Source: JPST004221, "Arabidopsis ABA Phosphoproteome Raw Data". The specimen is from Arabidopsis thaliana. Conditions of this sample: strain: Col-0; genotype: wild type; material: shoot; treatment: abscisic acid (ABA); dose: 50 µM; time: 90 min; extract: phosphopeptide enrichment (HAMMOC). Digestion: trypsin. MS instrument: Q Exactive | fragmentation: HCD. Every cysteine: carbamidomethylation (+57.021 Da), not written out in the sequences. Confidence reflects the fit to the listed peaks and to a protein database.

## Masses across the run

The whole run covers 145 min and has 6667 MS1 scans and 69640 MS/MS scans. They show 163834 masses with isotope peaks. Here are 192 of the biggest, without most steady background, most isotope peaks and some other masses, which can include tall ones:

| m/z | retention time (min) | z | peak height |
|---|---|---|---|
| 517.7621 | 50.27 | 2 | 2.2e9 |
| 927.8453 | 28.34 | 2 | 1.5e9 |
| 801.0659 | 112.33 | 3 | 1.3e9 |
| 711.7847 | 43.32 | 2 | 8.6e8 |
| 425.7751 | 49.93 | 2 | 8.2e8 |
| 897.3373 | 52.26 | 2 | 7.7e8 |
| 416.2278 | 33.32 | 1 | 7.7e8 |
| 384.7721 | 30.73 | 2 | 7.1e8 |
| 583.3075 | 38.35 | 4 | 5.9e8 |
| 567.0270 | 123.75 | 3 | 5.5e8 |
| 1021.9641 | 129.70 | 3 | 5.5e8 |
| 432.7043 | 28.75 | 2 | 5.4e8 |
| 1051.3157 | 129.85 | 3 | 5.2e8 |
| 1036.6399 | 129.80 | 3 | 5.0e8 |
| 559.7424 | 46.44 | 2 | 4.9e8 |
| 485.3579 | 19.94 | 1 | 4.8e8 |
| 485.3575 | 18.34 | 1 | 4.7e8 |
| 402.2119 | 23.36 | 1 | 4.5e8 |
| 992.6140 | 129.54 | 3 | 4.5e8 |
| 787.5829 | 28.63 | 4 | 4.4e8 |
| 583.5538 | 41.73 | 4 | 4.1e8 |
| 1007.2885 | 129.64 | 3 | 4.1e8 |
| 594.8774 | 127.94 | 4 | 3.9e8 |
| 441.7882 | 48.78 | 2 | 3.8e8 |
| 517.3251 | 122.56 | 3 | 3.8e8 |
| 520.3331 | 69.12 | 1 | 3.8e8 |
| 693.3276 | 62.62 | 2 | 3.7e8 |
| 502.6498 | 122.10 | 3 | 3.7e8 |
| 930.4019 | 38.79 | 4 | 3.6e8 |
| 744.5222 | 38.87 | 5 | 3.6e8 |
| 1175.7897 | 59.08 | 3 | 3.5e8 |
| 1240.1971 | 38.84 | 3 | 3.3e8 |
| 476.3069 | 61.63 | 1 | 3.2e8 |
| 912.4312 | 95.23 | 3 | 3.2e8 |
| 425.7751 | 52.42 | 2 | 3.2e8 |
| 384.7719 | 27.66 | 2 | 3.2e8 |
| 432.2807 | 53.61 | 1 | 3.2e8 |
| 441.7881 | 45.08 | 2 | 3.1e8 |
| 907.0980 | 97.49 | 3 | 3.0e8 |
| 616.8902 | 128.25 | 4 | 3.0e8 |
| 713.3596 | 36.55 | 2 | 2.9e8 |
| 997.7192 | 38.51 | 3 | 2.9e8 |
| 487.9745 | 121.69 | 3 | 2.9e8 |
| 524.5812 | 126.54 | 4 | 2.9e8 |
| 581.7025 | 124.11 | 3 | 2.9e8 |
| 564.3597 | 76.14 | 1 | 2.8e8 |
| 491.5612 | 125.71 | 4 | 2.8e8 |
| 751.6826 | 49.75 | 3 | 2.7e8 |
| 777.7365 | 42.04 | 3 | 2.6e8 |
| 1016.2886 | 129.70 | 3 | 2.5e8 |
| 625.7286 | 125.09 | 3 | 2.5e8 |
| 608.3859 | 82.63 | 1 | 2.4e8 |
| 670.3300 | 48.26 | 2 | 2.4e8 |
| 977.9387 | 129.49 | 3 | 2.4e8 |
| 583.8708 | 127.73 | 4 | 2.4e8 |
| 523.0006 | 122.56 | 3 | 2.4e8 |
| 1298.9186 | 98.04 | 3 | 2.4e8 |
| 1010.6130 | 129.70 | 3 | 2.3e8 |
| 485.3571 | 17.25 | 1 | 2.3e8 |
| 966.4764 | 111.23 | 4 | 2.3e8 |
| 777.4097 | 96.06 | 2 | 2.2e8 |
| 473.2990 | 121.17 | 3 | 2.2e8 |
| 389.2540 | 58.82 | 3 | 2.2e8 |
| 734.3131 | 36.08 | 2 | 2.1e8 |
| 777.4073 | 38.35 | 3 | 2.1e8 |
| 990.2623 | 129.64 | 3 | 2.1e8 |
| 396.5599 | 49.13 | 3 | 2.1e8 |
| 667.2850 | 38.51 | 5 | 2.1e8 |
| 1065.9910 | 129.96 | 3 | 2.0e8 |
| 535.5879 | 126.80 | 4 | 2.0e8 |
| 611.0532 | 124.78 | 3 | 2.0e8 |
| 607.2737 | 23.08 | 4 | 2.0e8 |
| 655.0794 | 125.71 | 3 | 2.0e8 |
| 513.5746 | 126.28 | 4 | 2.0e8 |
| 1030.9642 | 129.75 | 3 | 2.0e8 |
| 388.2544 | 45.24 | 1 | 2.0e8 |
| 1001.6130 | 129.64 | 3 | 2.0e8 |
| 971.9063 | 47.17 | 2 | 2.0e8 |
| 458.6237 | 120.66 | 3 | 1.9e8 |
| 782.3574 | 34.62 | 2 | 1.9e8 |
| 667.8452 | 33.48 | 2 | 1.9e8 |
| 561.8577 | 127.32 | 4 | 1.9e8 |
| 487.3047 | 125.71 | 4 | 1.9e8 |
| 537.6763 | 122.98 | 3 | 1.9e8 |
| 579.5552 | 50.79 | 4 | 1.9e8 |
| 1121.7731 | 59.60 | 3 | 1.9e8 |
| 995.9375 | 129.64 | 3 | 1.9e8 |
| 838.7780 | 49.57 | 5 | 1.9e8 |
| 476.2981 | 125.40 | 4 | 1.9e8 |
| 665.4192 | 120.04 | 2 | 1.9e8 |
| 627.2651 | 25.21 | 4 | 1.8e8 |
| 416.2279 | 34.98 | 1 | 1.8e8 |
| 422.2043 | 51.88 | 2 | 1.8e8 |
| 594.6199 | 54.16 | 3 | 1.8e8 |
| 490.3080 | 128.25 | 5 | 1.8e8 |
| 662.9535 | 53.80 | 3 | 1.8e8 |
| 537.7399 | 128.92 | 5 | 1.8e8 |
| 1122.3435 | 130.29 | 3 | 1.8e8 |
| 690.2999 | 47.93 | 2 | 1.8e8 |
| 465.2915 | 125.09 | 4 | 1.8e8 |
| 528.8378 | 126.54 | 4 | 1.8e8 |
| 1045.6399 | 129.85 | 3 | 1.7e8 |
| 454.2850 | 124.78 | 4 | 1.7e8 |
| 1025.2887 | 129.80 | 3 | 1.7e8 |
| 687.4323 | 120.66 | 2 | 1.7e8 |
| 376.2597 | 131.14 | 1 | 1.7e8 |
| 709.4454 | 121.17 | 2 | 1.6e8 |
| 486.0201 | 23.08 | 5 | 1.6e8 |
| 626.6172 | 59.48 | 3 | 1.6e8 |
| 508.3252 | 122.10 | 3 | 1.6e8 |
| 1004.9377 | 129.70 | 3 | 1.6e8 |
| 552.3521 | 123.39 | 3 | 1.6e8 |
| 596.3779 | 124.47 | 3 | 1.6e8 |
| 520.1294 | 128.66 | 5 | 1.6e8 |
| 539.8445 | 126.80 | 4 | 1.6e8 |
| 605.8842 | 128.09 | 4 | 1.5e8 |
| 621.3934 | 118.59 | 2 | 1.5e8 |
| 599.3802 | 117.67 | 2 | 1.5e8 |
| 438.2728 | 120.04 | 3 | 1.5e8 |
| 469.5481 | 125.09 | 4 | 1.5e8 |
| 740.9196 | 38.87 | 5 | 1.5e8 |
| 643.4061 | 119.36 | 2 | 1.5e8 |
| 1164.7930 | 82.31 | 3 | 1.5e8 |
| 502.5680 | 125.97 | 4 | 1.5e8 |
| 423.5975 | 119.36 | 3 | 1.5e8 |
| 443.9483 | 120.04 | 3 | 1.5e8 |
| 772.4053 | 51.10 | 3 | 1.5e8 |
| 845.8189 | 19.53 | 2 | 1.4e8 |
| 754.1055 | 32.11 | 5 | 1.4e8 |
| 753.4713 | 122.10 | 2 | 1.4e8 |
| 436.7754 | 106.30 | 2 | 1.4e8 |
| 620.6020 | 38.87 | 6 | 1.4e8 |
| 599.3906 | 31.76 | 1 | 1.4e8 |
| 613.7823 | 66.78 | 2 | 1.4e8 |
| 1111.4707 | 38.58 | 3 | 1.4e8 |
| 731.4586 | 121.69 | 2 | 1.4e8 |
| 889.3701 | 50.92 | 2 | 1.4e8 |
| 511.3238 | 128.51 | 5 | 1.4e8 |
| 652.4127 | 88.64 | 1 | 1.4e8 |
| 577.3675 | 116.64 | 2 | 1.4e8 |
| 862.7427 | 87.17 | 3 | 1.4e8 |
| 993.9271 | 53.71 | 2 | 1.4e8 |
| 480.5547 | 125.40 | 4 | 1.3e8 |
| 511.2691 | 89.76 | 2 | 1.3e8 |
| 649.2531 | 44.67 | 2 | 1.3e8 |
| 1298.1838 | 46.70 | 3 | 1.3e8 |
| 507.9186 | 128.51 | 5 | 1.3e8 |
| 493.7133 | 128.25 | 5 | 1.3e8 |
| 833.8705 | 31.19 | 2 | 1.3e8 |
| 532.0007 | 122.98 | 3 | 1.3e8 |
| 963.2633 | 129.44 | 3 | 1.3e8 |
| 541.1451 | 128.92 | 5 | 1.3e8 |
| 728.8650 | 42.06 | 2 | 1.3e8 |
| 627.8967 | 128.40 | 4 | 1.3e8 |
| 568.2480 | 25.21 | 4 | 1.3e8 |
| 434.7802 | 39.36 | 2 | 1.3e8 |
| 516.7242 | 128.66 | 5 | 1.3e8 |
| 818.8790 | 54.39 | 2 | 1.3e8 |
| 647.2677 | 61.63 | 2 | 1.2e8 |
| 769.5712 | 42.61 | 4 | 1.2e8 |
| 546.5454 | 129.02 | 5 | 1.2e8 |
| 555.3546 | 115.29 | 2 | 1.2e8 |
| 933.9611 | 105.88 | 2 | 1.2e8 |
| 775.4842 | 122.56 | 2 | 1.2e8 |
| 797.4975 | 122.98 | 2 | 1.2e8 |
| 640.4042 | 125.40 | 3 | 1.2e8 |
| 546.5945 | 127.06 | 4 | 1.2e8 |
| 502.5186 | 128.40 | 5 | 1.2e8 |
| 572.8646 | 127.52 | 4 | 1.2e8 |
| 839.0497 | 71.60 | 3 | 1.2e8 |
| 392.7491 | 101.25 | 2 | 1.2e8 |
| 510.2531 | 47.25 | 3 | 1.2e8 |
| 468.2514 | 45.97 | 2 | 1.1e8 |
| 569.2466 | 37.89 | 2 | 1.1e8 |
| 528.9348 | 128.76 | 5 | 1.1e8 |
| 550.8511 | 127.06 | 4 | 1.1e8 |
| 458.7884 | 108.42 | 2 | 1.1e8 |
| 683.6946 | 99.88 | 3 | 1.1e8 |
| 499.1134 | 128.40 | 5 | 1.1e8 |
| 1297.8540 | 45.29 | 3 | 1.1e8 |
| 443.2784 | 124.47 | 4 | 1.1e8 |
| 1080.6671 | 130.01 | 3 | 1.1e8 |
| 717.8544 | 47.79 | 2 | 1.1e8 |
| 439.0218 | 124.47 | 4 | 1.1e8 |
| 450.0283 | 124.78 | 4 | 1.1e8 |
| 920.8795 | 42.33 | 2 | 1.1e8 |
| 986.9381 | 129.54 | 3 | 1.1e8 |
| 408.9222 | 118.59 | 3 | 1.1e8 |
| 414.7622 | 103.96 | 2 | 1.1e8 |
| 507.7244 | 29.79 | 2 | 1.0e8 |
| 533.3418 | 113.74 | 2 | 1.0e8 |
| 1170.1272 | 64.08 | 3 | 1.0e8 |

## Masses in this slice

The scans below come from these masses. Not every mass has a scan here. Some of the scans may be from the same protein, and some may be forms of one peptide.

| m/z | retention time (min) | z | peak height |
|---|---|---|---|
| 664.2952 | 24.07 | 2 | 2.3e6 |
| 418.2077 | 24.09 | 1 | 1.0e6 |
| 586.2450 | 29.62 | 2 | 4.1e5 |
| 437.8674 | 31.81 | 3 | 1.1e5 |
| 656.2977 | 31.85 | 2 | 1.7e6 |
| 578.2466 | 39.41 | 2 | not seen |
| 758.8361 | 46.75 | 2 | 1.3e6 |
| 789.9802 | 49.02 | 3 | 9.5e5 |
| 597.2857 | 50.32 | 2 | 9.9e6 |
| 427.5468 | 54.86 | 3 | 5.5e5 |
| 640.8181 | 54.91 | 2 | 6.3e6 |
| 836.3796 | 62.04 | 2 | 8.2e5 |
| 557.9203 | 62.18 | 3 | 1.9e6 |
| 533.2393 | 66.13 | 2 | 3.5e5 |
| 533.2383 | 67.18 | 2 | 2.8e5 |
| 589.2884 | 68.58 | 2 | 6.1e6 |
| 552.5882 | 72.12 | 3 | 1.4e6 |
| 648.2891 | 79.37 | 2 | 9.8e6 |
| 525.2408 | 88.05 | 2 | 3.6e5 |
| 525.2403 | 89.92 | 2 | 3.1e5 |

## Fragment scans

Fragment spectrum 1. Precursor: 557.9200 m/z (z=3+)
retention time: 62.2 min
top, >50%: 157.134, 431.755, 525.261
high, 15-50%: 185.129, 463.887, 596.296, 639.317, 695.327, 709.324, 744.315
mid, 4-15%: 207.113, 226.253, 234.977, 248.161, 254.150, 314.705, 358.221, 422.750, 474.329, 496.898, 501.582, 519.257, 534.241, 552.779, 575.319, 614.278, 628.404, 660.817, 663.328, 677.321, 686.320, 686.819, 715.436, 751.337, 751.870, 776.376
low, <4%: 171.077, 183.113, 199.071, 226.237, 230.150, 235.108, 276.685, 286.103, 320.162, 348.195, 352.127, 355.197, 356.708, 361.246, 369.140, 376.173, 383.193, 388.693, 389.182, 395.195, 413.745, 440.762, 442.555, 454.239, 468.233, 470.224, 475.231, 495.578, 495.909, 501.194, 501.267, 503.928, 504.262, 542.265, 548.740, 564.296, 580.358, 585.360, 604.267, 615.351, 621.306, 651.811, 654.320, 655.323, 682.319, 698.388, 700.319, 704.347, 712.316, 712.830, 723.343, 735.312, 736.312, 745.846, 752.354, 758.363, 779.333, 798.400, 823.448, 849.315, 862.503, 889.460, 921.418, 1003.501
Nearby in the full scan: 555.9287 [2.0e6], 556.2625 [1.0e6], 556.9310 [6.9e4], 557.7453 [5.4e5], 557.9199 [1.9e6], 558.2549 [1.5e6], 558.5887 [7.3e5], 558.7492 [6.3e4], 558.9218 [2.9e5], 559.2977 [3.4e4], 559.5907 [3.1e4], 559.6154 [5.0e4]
Fragment assignments: 157.134 is a2, 525.261 is prec-H3PO4 3+, 695.327 is y12-H3PO4 2+, 639.317 is y5, 185.129 is b2, 744.315 is y12 2+, 596.296 is y10 2+, 575.319 is y5-CH4SO, 248.161 is y2, 776.376 is y6, 660.817 is y11 2+, 552.779 is y9 2+, 534.241 is y13 3+, 254.150 is b3-H3PO4, 751.870 is y13-H3PO4 2+, 383.193 is b4-H3PO4, 798.400 is b8-H3PO4, 468.233 is b9-H3PO4 2+, 320.162 is y5 2+, 352.127 is b3, 388.693 is y6 2+, 542.265 is y4, 651.811 is y11-H2O 2+, 564.296 is y10-CH4SO 2+, 889.460 is y7, 758.363 is y6-H2O, 395.195 is y3, 621.306 is y5-H2O, 1003.501 is y8, 230.150 is y2-H2O, 735.312 is y12-H2O 2+, 470.224 is b5-H3PO4, 712.316 is y12-CH4SO 2+
Hits:
1. ALS(+79.97)ESTNLHPFM(+15.99)TK (0.99)
From: Phototropin-1 (PHOT1, O48963)

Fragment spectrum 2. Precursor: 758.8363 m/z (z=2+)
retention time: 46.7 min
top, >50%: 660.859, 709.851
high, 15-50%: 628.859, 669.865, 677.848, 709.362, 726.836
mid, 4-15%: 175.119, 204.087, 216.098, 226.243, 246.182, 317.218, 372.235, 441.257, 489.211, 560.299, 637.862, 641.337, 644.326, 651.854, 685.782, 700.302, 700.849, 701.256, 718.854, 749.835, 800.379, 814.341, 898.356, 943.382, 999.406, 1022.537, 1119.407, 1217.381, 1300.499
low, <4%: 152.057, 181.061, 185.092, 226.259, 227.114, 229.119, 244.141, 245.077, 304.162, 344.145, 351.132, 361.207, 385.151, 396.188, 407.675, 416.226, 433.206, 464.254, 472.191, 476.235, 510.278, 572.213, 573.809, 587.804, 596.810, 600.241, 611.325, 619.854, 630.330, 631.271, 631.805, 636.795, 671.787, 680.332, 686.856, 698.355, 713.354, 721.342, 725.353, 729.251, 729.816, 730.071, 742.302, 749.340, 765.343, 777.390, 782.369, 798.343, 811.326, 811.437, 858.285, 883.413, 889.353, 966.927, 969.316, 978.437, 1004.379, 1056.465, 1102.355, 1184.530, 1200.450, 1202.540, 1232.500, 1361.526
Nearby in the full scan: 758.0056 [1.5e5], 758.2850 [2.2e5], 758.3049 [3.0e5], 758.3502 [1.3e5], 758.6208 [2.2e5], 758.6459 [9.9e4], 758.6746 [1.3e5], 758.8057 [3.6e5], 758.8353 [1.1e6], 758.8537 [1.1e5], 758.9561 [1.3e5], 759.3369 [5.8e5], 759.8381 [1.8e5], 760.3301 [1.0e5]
Fragment assignments: 709.851 is prec-H3PO4 2+, 726.836 is prec-CH4SO 2+, 749.835 is prec-H2O 2+, 685.782 is b11 2+, 372.235 is b3, 317.218 is y3, 441.257 is b4-H3PO4, 698.355 is y6, 636.795 is b11-H3PO4 2+, 227.114 is b2-NH3, 244.141 is b2, 721.342 is b6-H3PO4, 611.325 is y5, 811.437 is y7, 978.437 is y8, 464.254 is y4, 1200.450 is b9
Hits:
1. SRKS(+79.97)S(+79.97)LSFM(+15.99)GIK (0.98)
From: Phototropin-1 (PHOT1, O48963)

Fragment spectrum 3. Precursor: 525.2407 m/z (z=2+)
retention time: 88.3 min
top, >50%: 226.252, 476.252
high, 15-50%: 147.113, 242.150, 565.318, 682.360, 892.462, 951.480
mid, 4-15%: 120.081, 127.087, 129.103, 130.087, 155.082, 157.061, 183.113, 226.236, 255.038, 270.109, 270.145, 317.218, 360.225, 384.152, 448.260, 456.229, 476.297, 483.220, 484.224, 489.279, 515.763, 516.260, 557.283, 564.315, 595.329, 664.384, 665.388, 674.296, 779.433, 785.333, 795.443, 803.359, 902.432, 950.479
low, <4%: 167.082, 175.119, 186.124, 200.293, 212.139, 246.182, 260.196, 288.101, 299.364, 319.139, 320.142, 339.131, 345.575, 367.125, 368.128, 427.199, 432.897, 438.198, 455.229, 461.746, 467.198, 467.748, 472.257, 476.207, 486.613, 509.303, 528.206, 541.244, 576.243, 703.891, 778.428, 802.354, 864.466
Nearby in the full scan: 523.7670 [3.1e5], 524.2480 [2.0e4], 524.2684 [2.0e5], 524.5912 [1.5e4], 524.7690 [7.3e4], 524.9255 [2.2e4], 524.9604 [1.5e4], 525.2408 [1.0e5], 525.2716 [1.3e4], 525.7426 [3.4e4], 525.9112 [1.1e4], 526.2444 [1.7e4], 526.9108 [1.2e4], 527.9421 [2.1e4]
Fragment assignments: 476.252 is prec-H3PO4 2+, 682.360 is y6, 147.113 is y1, 130.087 is y1-NH3, 120.081 is imm. F, 270.145 is b3-H3PO4, 129.103 is y1-H2O, 595.329 is y5, 795.443 is y7, 317.218 is y3, 255.038 is b2, 448.260 is y4, 157.061 is b2-H3PO4, 260.196 is y2, 864.466 is y8-H2O
Hits:
1. S(+79.97)SLSFMGIK (0.55)
2. SS(+79.97)LSFMGIK (0.40)
From: Phototropin-1 (PHOT1, O48963)

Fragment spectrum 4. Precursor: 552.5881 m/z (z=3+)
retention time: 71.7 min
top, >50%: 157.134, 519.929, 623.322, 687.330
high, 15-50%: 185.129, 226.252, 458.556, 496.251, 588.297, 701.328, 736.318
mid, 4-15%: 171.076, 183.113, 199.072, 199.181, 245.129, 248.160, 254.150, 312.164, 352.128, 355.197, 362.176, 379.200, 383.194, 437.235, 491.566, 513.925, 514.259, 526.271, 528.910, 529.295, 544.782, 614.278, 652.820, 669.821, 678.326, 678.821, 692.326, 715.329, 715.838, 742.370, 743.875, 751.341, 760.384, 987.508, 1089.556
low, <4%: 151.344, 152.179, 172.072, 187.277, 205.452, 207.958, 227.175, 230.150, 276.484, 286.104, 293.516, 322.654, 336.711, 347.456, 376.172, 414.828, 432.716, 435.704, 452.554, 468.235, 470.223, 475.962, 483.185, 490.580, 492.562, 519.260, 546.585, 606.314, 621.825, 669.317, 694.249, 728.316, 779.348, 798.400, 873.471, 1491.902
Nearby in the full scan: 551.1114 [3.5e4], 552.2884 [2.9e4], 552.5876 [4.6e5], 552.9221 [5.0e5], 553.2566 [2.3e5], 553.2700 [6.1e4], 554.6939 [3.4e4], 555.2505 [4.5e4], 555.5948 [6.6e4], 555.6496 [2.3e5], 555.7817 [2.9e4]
Against scan 1, this peptide measures about 16.00 Da lighter. The peaks in common include scan 1's b2, b3 and y2. Moved by the same mass, divided by the ion's charge: that scan's y3 to 379.200, y4 to 526.271, y5 to 623.322, y5 2+ to 312.164, y6 to 760.384.
Fragment assignments: 157.134 is a2, 687.330 is y12-H3PO4 2+, 519.929 is prec-H3PO4 3+, 623.322 is y5, 736.318 is y12 2+, 185.129 is b2, 588.297 is y10 2+, 248.160 is y2, 760.384 is y6, 528.910 is y13 3+, 254.150 is b3-H3PO4, 544.782 is y9 2+, 526.271 is y4, 652.820 is y11 2+, 379.200 is y3, 312.164 is y5 2+, 362.176 is y3-NH3, 987.508 is y8, 437.235 is y7 2+, 352.128 is b3, 245.129 is PF internal, 742.370 is y6-H2O, 743.875 is y13-H3PO4 2+, 383.194 is b4-H3PO4, 798.400 is b8-H3PO4, 470.223 is b5-H3PO4, 376.172 is PFM internal, 468.235 is b9-H3PO4 2+, 873.471 is y7, 230.150 is y2-H2O, 546.585 is prec-H2O 3+
Hits:
1. ALS(+79.97)ESTNLHPFMTK (0.99)
From: Phototropin-1 (PHOT1, O48963)

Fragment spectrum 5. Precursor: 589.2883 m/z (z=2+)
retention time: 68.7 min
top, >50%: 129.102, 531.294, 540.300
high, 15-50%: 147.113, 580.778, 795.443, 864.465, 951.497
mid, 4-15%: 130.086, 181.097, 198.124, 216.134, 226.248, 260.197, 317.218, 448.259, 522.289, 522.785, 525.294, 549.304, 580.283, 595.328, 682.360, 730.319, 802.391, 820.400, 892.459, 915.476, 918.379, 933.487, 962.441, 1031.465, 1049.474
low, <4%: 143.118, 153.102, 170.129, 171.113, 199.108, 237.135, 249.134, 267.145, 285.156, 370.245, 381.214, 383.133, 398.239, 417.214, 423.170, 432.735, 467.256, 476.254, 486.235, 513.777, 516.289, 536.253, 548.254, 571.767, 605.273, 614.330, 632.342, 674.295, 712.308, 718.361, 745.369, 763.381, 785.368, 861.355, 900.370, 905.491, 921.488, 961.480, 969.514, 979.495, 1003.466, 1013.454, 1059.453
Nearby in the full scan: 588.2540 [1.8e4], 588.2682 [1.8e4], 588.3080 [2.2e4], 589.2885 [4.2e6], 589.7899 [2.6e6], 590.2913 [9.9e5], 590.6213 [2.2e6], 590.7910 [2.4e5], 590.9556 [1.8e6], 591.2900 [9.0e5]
Fragment assignments: 540.300 is prec-H3PO4 2+, 129.102 is y1-H2O, 951.497 is y9-H3PO4, 147.113 is y1, 864.465 is y8-H3PO4, 795.443 is y7, 580.778 is prec-NH3 2+, 130.086 is y1-NH3, 682.360 is y6, 317.218 is y3, 198.124 is b2-H2O, 216.134 is b2, 580.283 is prec-H2O 2+, 933.487 is b9-H3PO4, 1049.474 is y9, 918.379 is b8, 448.259 is y4, 1031.465 is b9, 962.441 is y8, 595.328 is y5, 820.400 is b8-H3PO4, 260.197 is y2, 730.319 is b6, 398.239 is b4-H3PO4, 285.156 is b3-H3PO4, 199.108 is b2-NH3, 861.355 is b7, 432.735 is y8-H3PO4 2+, 1003.466 is a9, 383.133 is b3, 171.113 is GI internal, 143.118 is GI-CO internal, 476.254 is y9-H3PO4 2+, 763.381 is b7-H3PO4, 900.370 is b8-H2O, 423.170 is SFMG internal, 712.308 is b6-H2O, 1013.454 is b9-H2O, 632.342 is b6-H3PO4
Hits:
1. KSS(+79.97)LSFMGIK (0.99)
From: Phototropin-1 (PHOT1, O48963)

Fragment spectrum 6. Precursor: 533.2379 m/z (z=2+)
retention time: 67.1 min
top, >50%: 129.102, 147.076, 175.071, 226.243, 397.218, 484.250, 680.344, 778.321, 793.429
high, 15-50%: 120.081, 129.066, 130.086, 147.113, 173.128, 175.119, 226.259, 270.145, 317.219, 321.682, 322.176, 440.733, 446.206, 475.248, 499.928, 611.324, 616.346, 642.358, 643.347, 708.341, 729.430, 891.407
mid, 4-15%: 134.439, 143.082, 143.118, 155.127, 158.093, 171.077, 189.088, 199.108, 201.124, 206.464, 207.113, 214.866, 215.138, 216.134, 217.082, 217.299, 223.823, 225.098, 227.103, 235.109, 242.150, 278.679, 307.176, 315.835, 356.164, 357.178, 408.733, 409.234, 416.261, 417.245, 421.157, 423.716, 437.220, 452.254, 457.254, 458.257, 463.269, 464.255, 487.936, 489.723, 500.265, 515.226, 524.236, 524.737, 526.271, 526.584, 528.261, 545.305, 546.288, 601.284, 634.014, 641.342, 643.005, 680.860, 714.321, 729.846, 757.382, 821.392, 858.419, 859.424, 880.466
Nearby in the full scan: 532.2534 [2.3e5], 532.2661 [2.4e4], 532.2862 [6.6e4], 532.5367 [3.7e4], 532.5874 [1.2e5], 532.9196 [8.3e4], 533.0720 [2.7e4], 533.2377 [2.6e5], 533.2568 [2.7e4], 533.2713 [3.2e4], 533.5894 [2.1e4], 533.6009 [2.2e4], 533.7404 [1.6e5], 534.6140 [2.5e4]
Compared with scan 2, the neutral mass is about 451.20 Da lighter. Recurring here: that scan's y3, y4 and y5.
Fragment assignments: 484.250 is prec-H3PO4 2+, 397.218 is y7-H3PO4 2+, 147.076 is a2, 793.429 is y7-H3PO4, 175.071 is b2, 778.321 is y6, 680.344 is y6-H3PO4, 129.102 is y1-H2O, 147.113 is y1, 173.128 is SL-CO internal, 446.206 is y7 2+, 440.733 is y8-H3PO4 2+, 120.081 is imm. F, 270.145 is b3-H2O, 611.324 is y5, 317.219 is y3, 130.086 is y1-NH3, 891.407 is y7, 489.723 is y8 2+, 464.255 is y4, 201.124 is SL internal, 524.737 is prec-H2O 2+ isotope, 880.466 is y8-H3PO4, 524.236 is prec-H2O 2+, 357.178 is b4-H3PO4, 714.321 is y6-CH4SO, 821.392 is b8-H3PO4
Hits:
1. SSLS(+79.97)FM(+15.99)GIK (0.99)
From: Phototropin-1 (PHOT1, O48963)

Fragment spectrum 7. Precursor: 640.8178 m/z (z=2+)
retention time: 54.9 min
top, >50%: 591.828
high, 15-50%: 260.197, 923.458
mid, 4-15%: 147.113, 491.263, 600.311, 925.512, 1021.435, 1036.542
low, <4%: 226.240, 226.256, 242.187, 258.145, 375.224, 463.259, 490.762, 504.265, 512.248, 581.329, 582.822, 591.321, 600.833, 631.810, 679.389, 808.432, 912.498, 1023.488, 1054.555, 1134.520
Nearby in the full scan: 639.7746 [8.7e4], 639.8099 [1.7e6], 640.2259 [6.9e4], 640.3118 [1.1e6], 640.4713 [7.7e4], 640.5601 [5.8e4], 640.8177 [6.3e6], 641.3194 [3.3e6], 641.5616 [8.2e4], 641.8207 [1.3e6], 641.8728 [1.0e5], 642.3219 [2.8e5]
Fragment assignments: 591.828 is prec-H3PO4 2+, 923.458 is b9-H3PO4, 260.197 is y2, 147.113 is y1, 1021.435 is b9, 1036.542 is b10-H3PO4, 925.512 is y8-H3PO4, 512.248 is y8 2+, 463.259 is y8-H3PO4 2+, 1023.488 is y8, 1134.520 is b10, 679.389 is b7-H3PO4, 504.265 is y4, 242.187 is y2-H2O, 808.432 is b8-H3PO4, 375.224 is y3, 631.810 is prec-H2O 2+, 258.145 is b3
Hits:
1. SGIPRVS(+79.97)EDLK (0.99)
From: Phototropin-1 (PHOT1, O48963)

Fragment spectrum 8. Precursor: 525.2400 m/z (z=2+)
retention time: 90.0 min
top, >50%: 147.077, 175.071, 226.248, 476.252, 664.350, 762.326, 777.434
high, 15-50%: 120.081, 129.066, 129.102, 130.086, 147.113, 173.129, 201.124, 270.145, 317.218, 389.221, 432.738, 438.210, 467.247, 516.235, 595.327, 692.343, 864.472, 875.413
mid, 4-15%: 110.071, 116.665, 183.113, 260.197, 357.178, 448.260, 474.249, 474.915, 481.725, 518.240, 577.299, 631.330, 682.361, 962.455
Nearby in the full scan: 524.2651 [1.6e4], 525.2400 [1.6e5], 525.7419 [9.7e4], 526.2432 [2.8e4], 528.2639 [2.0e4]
Against scan 6, this peptide measures about 16.00 Da lighter. Shared peaks include that scan's b2, y1 and y3. Shifted by that mass, divided by the ion's charge: scan 6's y4 to 448.260, y5 to 595.327, y6 to 762.326, y7 to 875.413, y7 2+ to 438.210.
Fragment assignments: 777.434 is y7-H3PO4, 664.350 is y6-H3PO4, 147.077 is a2, 175.071 is b2, 476.252 is prec-H3PO4 2+, 762.326 is y6, 147.113 is y1, 389.221 is y7-H3PO4 2+, 317.218 is y3, 438.210 is y7 2+, 432.738 is y8-H3PO4 2+, 270.145 is b3-H2O, 173.129 is SL-CO internal, 516.235 is prec-H2O 2+, 875.413 is y7, 595.327 is y5, 201.124 is SL internal, 864.472 is y8-H3PO4, 129.102 is y1-H2O, 120.081 is imm. F, 130.086 is y1-NH3, 481.725 is y8 2+, 448.260 is y4, 183.113 is SL-H2O internal, 357.178 is b4-H3PO4, 260.197 is y2
Hits:
1. SSLS(+79.97)FMGIK (0.99)
From: Phototropin-1 (PHOT1, O48963)

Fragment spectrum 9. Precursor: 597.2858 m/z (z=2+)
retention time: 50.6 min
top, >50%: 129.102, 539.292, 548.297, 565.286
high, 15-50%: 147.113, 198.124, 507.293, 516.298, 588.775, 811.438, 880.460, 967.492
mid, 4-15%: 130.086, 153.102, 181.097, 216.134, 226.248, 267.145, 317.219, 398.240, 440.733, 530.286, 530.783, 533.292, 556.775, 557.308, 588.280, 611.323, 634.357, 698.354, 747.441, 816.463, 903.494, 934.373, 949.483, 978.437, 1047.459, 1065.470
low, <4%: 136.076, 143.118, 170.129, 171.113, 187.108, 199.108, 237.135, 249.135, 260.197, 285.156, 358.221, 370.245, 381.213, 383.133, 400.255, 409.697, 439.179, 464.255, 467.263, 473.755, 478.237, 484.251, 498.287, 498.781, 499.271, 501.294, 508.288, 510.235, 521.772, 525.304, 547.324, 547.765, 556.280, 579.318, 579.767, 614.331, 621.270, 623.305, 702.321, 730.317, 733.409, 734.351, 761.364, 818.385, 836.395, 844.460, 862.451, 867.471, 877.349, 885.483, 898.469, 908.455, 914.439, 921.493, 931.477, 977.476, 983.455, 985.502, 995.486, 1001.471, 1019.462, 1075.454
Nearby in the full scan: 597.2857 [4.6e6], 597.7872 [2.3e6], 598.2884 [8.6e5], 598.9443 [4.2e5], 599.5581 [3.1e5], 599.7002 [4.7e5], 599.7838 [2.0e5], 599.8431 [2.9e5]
Against scan 5, this peptide measures about 15.99 Da heavier. Shared peaks include scan 5's b2, b3, b6, y1, y2 and y3. Shifted by that mass: scan 5's b7 to 877.349, b8 to 934.373, b9 to 1047.459, y4 to 464.255, y5 to 611.323.
Fragment assignments: 548.297 is prec-H3PO4 2+, 129.102 is y1-H2O, 565.286 is prec-CH4SO 2+, 880.460 is y8-H3PO4, 967.492 is y9-H3PO4, 147.113 is y1, 811.438 is y7, 198.124 is b2-H2O, 588.775 is prec-NH3 2+, 216.134 is b2, 588.280 is prec-H2O 2+, 698.354 is y6, 130.086 is y1-NH3, 317.219 is y3, 949.483 is b9-H3PO4, 1065.470 is y9, 747.441 is y7-CH4SO, 1047.459 is b9, 978.437 is y8, 634.357 is y6-CH4SO, 611.323 is y5, 440.733 is y8-H3PO4 2+, 934.373 is b8, 398.240 is b4-H3PO4, 285.156 is b3-H3PO4, 143.118 is GI-CO internal, 383.133 is b3, 464.255 is y4, 877.349 is b7, 730.317 is b6, 199.108 is b2-NH3, 702.321 is a6, 836.395 is b8-H3PO4, 1001.471 is y9-CH4SO, 260.197 is y2, 171.113 is GI internal, 914.439 is y8-CH4SO, 484.251 is y9-H3PO4 2+, 547.324 is y5-CH4SO, 400.255 is y4-CH4SO, 439.179 is b7 2+, 983.455 is b9-CH4SO, 1019.462 is a9
Hits:
1. KSS(+79.97)LSFM(+15.99)GIK (0.99)
From: Phototropin-1 (PHOT1, O48963)

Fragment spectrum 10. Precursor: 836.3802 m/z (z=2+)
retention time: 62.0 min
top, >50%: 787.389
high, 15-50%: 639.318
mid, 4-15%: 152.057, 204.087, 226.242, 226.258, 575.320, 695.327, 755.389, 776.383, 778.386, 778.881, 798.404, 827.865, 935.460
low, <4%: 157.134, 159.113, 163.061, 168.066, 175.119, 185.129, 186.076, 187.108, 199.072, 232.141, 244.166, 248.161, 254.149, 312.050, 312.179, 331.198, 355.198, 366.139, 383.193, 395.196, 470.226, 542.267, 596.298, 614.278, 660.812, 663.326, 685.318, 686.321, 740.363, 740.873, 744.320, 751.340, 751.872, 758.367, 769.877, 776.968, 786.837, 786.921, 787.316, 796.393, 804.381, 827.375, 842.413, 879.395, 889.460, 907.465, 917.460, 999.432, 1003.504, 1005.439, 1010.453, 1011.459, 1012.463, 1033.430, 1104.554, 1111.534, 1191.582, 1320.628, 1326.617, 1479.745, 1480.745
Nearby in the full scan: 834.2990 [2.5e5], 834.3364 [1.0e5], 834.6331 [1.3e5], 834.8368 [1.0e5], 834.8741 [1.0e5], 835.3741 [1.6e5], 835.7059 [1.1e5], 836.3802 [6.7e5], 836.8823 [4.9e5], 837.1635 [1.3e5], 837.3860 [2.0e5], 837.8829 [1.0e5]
The same neutral mass as scan 1, at another charge and at about the same time. Recurring here: that scan's y4, y5, y6, y7, y8, y10 2+, y11 2+ and y12 2+.
Fragment assignments: 787.389 is prec-H3PO4 2+, 639.318 is y5, 935.460 is b9-H3PO4, 695.327 is y12-H3PO4 2+, 776.383 is y6, 798.404 is b8-H3PO4, 827.865 is prec-NH3 2+, 575.320 is y5-CH4SO, 804.381 is prec-CH4SO 2+, 157.134 is a2, 254.149 is b3-H3PO4, 1033.430 is b9, 1191.582 is y10, 1104.554 is y9, 383.193 is b4-H3PO4, 827.375 is prec-H2O 2+, 751.872 is y13-H3PO4 2+, 1320.628 is y11, 889.460 is y7, 185.129 is b2, 758.367 is y6-H2O, 1003.504 is y8, 248.161 is y2, 470.226 is b5-H3PO4, 744.320 is y12 2+, 660.812 is y11 2+, 542.267 is y4, 395.196 is y3, 596.298 is y10 2+, 1005.439 is a9, 685.318 is b7-H3PO4, 1326.617 is b12-H3PO4, 331.198 is y3-CH4SO
Hits:
1. ALS(+79.97)ESTNLHPFM(+15.99)TK (0.99)
From: Phototropin-1 (PHOT1, O48963)

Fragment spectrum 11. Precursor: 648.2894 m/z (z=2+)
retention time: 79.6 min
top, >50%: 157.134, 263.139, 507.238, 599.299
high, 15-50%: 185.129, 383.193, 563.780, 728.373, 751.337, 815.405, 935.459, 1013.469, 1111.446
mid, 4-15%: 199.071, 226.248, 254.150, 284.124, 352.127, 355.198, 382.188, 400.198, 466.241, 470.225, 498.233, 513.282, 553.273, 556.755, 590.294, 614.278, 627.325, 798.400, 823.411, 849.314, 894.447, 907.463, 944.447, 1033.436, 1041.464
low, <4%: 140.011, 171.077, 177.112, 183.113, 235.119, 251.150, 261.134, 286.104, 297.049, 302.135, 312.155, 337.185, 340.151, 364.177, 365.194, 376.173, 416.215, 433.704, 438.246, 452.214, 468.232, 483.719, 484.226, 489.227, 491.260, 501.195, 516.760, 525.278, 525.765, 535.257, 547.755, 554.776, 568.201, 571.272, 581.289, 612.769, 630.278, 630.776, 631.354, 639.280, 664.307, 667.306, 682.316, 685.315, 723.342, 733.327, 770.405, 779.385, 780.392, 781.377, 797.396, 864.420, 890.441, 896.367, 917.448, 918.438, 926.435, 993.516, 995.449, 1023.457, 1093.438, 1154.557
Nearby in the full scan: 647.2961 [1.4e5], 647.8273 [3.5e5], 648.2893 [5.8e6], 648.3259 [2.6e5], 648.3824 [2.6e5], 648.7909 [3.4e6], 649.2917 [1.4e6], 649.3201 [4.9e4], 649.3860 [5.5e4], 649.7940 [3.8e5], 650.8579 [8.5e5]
Relative to scan 4, this peptide measures about 360.18 Da lighter. Shared peaks include that scan's b2 and b3. Moved by the same mass: that scan's y5 to 263.139 (y2 here), y6 to 400.198 (y3 here), y7 to 513.282 (y4 here), y8 to 627.325 (y5 here).
Fragment assignments: 599.299 is prec-H3PO4 2+, 507.238 is y9-H3PO4 2+, 263.139 is y2, 157.134 is a2, 815.405 is y7, 185.129 is b2, 1013.469 is y9-H3PO4, 1111.446 is y9, 563.780 is y10-H3PO4 2+, 383.193 is b4-H3PO4, 935.459 is b9-H3PO4, 728.373 is y6, 400.198 is y3, 254.150 is b3-H3PO4, 944.447 is y8, 798.400 is b8-H3PO4, 627.325 is y5, 352.127 is b3, 470.225 is b5-H3PO4, 382.188 is y3-H2O, 466.241 is TNLH internal, 513.282 is y4, 1033.436 is b9, 365.194 is NLH internal, 251.150 is LH internal, 235.119 is HP internal, 468.232 is b9-H3PO4 2+, 685.315 is b7-H3PO4, 1093.438 is y9-H2O, 612.769 is y10 2+, 639.280 is prec-H2O 2+, 571.272 is b6-H3PO4, 926.435 is y8-H2O, 416.215 is STNL internal, 516.760 is b10-H3PO4 2+, 797.396 is y7-H2O, 297.049 is S(+79.97)E internal, 568.201 is b5
Hits:
1. ALS(+79.97)ESTNLHPF (0.99)
From: Phototropin-1 (PHOT1, O48963)

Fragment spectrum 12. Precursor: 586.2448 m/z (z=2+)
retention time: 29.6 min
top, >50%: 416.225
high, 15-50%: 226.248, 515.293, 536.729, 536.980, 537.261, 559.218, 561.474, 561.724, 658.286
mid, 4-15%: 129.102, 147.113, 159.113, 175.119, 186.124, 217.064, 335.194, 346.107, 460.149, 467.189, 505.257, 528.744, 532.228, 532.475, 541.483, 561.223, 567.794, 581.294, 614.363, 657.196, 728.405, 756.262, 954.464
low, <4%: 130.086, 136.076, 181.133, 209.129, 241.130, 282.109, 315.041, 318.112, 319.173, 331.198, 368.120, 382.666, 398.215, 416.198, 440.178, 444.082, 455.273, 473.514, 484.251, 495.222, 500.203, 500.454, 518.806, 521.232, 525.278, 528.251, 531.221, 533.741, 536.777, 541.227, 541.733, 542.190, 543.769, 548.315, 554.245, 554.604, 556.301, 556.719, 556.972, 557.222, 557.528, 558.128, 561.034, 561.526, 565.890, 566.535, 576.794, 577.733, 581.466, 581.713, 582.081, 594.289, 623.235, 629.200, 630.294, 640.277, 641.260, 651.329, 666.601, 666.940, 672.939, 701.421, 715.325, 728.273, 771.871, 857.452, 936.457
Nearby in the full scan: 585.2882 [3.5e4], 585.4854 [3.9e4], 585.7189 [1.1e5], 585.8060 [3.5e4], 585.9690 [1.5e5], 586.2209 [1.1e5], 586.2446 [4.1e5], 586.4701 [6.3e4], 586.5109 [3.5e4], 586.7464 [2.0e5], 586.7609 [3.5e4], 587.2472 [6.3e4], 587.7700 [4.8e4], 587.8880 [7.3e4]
Fragment assignments: 416.225 is y4, 515.293 is y5, 537.261 is prec-H3PO4 2+, 658.286 is b6-H3PO4, 559.218 is b5-H3PO4, 728.405 is y7, 657.196 is b5, 614.363 is y6, 756.262 is b6, 346.107 is b3-H3PO4, 460.149 is b4-H3PO4, 217.064 is b2-H3PO4, 175.119 is y1, 558.128 is b4, 857.452 is y8, 629.200 is a5, 577.733 is prec-NH3 2+, 444.082 is b3, 319.173 is y3, 315.041 is b2, 554.245 is prec-CH4SO 2+, 728.273 is a6, 398.215 is y4-H2O
Hits:
1. M(+15.99)S(+79.97)ENVVPSGR (0.99)
From: Phototropin-1 (PHOT1, O48963)

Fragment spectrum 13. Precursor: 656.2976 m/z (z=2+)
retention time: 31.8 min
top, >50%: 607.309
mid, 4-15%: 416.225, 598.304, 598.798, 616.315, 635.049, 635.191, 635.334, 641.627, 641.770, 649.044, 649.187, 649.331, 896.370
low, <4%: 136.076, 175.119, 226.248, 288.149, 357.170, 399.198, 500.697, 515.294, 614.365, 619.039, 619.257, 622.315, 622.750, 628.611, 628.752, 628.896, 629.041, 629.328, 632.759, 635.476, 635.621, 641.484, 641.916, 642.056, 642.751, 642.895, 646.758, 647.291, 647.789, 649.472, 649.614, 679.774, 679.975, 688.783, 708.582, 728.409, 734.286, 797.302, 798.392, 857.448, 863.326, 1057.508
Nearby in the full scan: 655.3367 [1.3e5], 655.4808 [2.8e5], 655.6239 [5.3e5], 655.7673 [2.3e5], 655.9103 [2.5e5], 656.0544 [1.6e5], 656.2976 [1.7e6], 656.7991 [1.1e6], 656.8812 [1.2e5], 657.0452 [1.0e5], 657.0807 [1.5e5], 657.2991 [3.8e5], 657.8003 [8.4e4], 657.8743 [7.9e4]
Relative to scan 12, the neutral mass is about 140.11 Da heavier. Recurring here: scan 12's y1, y4, y5, y6, y7 and y8. Moved by the same mass: that scan's b5 to 797.302 (b6 here), b6 to 896.370 (b7 here).
Fragment assignments: 607.309 is prec-H3PO4 2+, 416.225 is y4, 896.370 is b7, 647.789 is prec-NH3 2+, 798.392 is b7-H3PO4, 857.448 is y8, 515.294 is y5, 175.119 is y1, 357.170 is b3-H3PO4, 797.302 is b6, 647.291 is prec-H2O 2+, 399.198 is y4-NH3, 288.149 is b2, 728.409 is y7, 1057.508 is y10-H3PO4, 614.365 is y6
Hits:
1. RMS(+79.97)ENVVPSGR (0.99)
From: Phototropin-1 (PHOT1, O48963)

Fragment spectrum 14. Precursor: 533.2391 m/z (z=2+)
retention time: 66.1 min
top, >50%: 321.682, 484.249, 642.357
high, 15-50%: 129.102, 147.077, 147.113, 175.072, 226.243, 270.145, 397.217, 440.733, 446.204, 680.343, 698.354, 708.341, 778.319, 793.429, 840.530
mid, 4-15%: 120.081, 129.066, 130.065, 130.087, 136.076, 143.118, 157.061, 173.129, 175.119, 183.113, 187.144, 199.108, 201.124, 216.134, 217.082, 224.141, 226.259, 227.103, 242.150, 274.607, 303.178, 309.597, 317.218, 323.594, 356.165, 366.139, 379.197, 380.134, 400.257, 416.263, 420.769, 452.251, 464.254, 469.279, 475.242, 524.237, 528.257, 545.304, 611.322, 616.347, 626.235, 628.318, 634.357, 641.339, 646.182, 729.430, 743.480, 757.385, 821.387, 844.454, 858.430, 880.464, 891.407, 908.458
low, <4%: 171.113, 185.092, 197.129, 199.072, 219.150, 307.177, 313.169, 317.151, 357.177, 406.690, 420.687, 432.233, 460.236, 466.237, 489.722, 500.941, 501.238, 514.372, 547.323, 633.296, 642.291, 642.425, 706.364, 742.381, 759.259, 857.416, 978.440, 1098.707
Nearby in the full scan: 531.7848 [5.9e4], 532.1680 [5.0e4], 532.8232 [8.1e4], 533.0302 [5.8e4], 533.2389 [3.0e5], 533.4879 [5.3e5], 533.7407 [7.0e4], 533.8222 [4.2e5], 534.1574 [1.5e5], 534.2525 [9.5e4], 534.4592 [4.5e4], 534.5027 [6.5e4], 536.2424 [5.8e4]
Same precursor as scan 6. Recurring here: that scan's y1, y3, y4, y5, y6, y7, y7 2+ and y8 2+.
Fragment assignments: 484.249 is prec-H3PO4 2+, 147.077 is a2, 793.429 is y7-H3PO4, 778.319 is y6, 147.113 is y1, 175.072 is b2, 680.343 is y6-H3PO4, 397.217 is y7-H3PO4 2+, 440.733 is y8-H3PO4 2+, 270.145 is b3-H2O, 129.102 is y1-H2O, 446.204 is y7 2+, 611.322 is y5, 317.218 is y3, 120.081 is imm. F, 464.254 is y4, 524.237 is prec-H2O 2+, 130.087 is y1-NH3, 157.061 is b2-H2O, 880.464 is y8-H3PO4, 821.387 is b8-H3PO4, 891.407 is y7, 400.257 is y4-CH4SO, 547.323 is y5-CH4SO, 501.238 is prec-CH4SO 2+, 489.722 is y8 2+, 357.177 is b4-H3PO4, 978.440 is y8
Hits:
1. SSLS(+79.97)FM(+15.99)GIK (0.99)
From: Phototropin-1 (PHOT1, O48963)

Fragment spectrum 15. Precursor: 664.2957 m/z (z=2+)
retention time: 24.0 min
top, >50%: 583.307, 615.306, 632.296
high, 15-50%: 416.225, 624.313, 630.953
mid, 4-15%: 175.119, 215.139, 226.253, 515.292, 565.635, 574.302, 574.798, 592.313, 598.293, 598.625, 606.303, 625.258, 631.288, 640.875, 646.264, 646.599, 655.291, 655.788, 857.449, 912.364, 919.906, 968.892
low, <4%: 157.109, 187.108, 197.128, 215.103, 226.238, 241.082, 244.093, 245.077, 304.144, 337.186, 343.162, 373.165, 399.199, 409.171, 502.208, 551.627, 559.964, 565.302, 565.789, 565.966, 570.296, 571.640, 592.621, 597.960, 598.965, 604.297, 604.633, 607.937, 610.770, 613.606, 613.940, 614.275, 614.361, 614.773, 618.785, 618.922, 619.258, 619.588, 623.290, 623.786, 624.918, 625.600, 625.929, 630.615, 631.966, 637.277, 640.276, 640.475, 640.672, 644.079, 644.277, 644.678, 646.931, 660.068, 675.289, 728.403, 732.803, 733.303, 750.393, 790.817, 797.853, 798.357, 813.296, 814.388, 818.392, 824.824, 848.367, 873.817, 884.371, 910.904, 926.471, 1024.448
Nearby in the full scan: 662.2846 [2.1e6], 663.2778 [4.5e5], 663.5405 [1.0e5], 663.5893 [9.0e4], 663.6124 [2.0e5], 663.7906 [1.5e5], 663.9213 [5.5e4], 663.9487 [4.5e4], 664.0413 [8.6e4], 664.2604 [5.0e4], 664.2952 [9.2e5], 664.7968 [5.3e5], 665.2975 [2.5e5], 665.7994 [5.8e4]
Relative to scan 13, this peptide measures about 16.00 Da heavier. Recurring here: scan 13's y1, y4, y5, y6, y7 and y8. Shifted by that mass: scan 13's b2 to 304.144, b6 to 813.296, b7 to 912.364.
Fragment assignments: 615.306 is prec-H3PO4 2+, 632.296 is prec-CH4SO 2+, 416.225 is y4, 912.364 is b7, 655.788 is prec-NH3 2+, 655.291 is prec-H2O 2+, 515.292 is y5, 175.119 is y1, 857.449 is y8, 399.199 is y4-NH3, 813.296 is b6, 373.165 is b3-H3PO4, 848.367 is b7-CH4SO, 728.403 is y7, 814.388 is b7-H3PO4, 502.208 is b4-H3PO4, 157.109 is y1-H2O, 926.471 is y9-H3PO4, 1024.448 is y9, 304.144 is b2, 884.371 is a7, 343.162 is ENV internal, 614.361 is y6
Hits:
1. RM(+15.99)S(+79.97)ENVVPSGR (0.99)
From: Phototropin-1 (PHOT1, O48963)

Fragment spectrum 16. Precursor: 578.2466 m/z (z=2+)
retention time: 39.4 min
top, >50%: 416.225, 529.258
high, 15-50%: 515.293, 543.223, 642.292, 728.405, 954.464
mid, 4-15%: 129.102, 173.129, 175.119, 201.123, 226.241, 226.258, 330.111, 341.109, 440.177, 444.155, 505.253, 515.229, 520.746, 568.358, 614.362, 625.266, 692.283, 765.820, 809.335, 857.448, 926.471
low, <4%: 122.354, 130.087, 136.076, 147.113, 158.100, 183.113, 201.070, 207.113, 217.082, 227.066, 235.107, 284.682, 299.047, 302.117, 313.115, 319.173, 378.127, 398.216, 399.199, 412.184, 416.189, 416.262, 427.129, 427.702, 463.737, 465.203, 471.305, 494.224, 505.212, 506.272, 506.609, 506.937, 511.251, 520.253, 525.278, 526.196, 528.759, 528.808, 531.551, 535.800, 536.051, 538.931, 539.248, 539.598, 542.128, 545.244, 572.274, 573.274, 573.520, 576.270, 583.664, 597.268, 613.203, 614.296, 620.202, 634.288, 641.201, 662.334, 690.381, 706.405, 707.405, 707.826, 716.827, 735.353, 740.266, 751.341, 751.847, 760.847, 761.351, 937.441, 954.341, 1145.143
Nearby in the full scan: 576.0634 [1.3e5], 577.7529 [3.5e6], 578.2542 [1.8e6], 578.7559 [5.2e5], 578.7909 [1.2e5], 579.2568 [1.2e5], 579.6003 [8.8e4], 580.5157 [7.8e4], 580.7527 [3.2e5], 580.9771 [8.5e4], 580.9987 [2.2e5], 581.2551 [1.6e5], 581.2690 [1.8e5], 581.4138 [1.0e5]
Against scan 12, the neutral mass is about 16.00 Da lighter. Recurring here: scan 12's y1, y3, y4, y5, y6, y7 and y8. Shifted by that mass: scan 12's b2 to 299.047, b4 to 542.128, b5 to 641.201, b6 to 740.266.
Fragment assignments: 529.258 is prec-H3PO4 2+, 416.225 is y4, 515.293 is y5, 642.292 is b6-H3PO4, 543.223 is b5-H3PO4, 728.405 is y7, 614.362 is y6, 444.155 is b4-H3PO4, 330.111 is b3-H3PO4, 926.471 is y9-H3PO4, 857.448 is y8, 175.119 is y1, 641.201 is b5, 201.070 is b2-H3PO4, 299.047 is b2, 399.199 is y4-NH3, 613.203 is a5, 740.266 is b6, 319.173 is y3, 463.737 is y9-H3PO4 2+, 542.128 is b4, 398.216 is y4-H2O
Hits:
1. MS(+79.97)ENVVPSGR (0.99)
From: Phototropin-1 (PHOT1, O48963)

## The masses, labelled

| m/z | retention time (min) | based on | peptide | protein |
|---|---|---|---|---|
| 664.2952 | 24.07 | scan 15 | RM(+15.99)S(+79.97)ENVVPSGR | PHOT1 |
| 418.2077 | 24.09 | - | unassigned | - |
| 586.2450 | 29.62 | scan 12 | M(+15.99)S(+79.97)ENVVPSGR | PHOT1 |
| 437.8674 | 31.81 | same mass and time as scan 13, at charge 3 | RMS(+79.97)ENVVPSGR | PHOT1 |
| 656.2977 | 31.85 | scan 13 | RMS(+79.97)ENVVPSGR | PHOT1 |
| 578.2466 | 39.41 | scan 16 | MS(+79.97)ENVVPSGR | PHOT1 |
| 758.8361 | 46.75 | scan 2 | SRKS(+79.97)S(+79.97)LSFM(+15.99)GIK | PHOT1 |
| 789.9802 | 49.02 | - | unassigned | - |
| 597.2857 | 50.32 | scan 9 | KSS(+79.97)LSFM(+15.99)GIK | PHOT1 |
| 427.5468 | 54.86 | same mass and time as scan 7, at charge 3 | SGIPRVS(+79.97)EDLK | PHOT1 |
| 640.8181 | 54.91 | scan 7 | SGIPRVS(+79.97)EDLK | PHOT1 |
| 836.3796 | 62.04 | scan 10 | ALS(+79.97)ESTNLHPFM(+15.99)TK | PHOT1 |
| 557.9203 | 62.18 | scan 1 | ALS(+79.97)ESTNLHPFM(+15.99)TK | PHOT1 |
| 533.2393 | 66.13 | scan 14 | SSLS(+79.97)FM(+15.99)GIK | PHOT1 |
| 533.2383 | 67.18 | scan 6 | SSLS(+79.97)FM(+15.99)GIK | PHOT1 |
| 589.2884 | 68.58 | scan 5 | KSS(+79.97)LSFMGIK | PHOT1 |
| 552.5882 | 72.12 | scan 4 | ALS(+79.97)ESTNLHPFMTK | PHOT1 |
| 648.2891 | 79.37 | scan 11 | ALS(+79.97)ESTNLHPF | PHOT1 |
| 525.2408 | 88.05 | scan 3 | S(+79.97)SLSFMGIK (site uncertain) | PHOT1 |
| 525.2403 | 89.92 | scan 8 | SSLS(+79.97)FMGIK | PHOT1 |

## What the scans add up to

- Scans 1, 2, 3, 4, 5, 6, 7, 8, 9, 10, 11, 12, 13, 14, 15 and 16: 8 peptides of Phototropin-1 (PHOT1, O48963). These scans cover residues 179-189, 348-361, 374-384 and 406-417 of its 996 residues.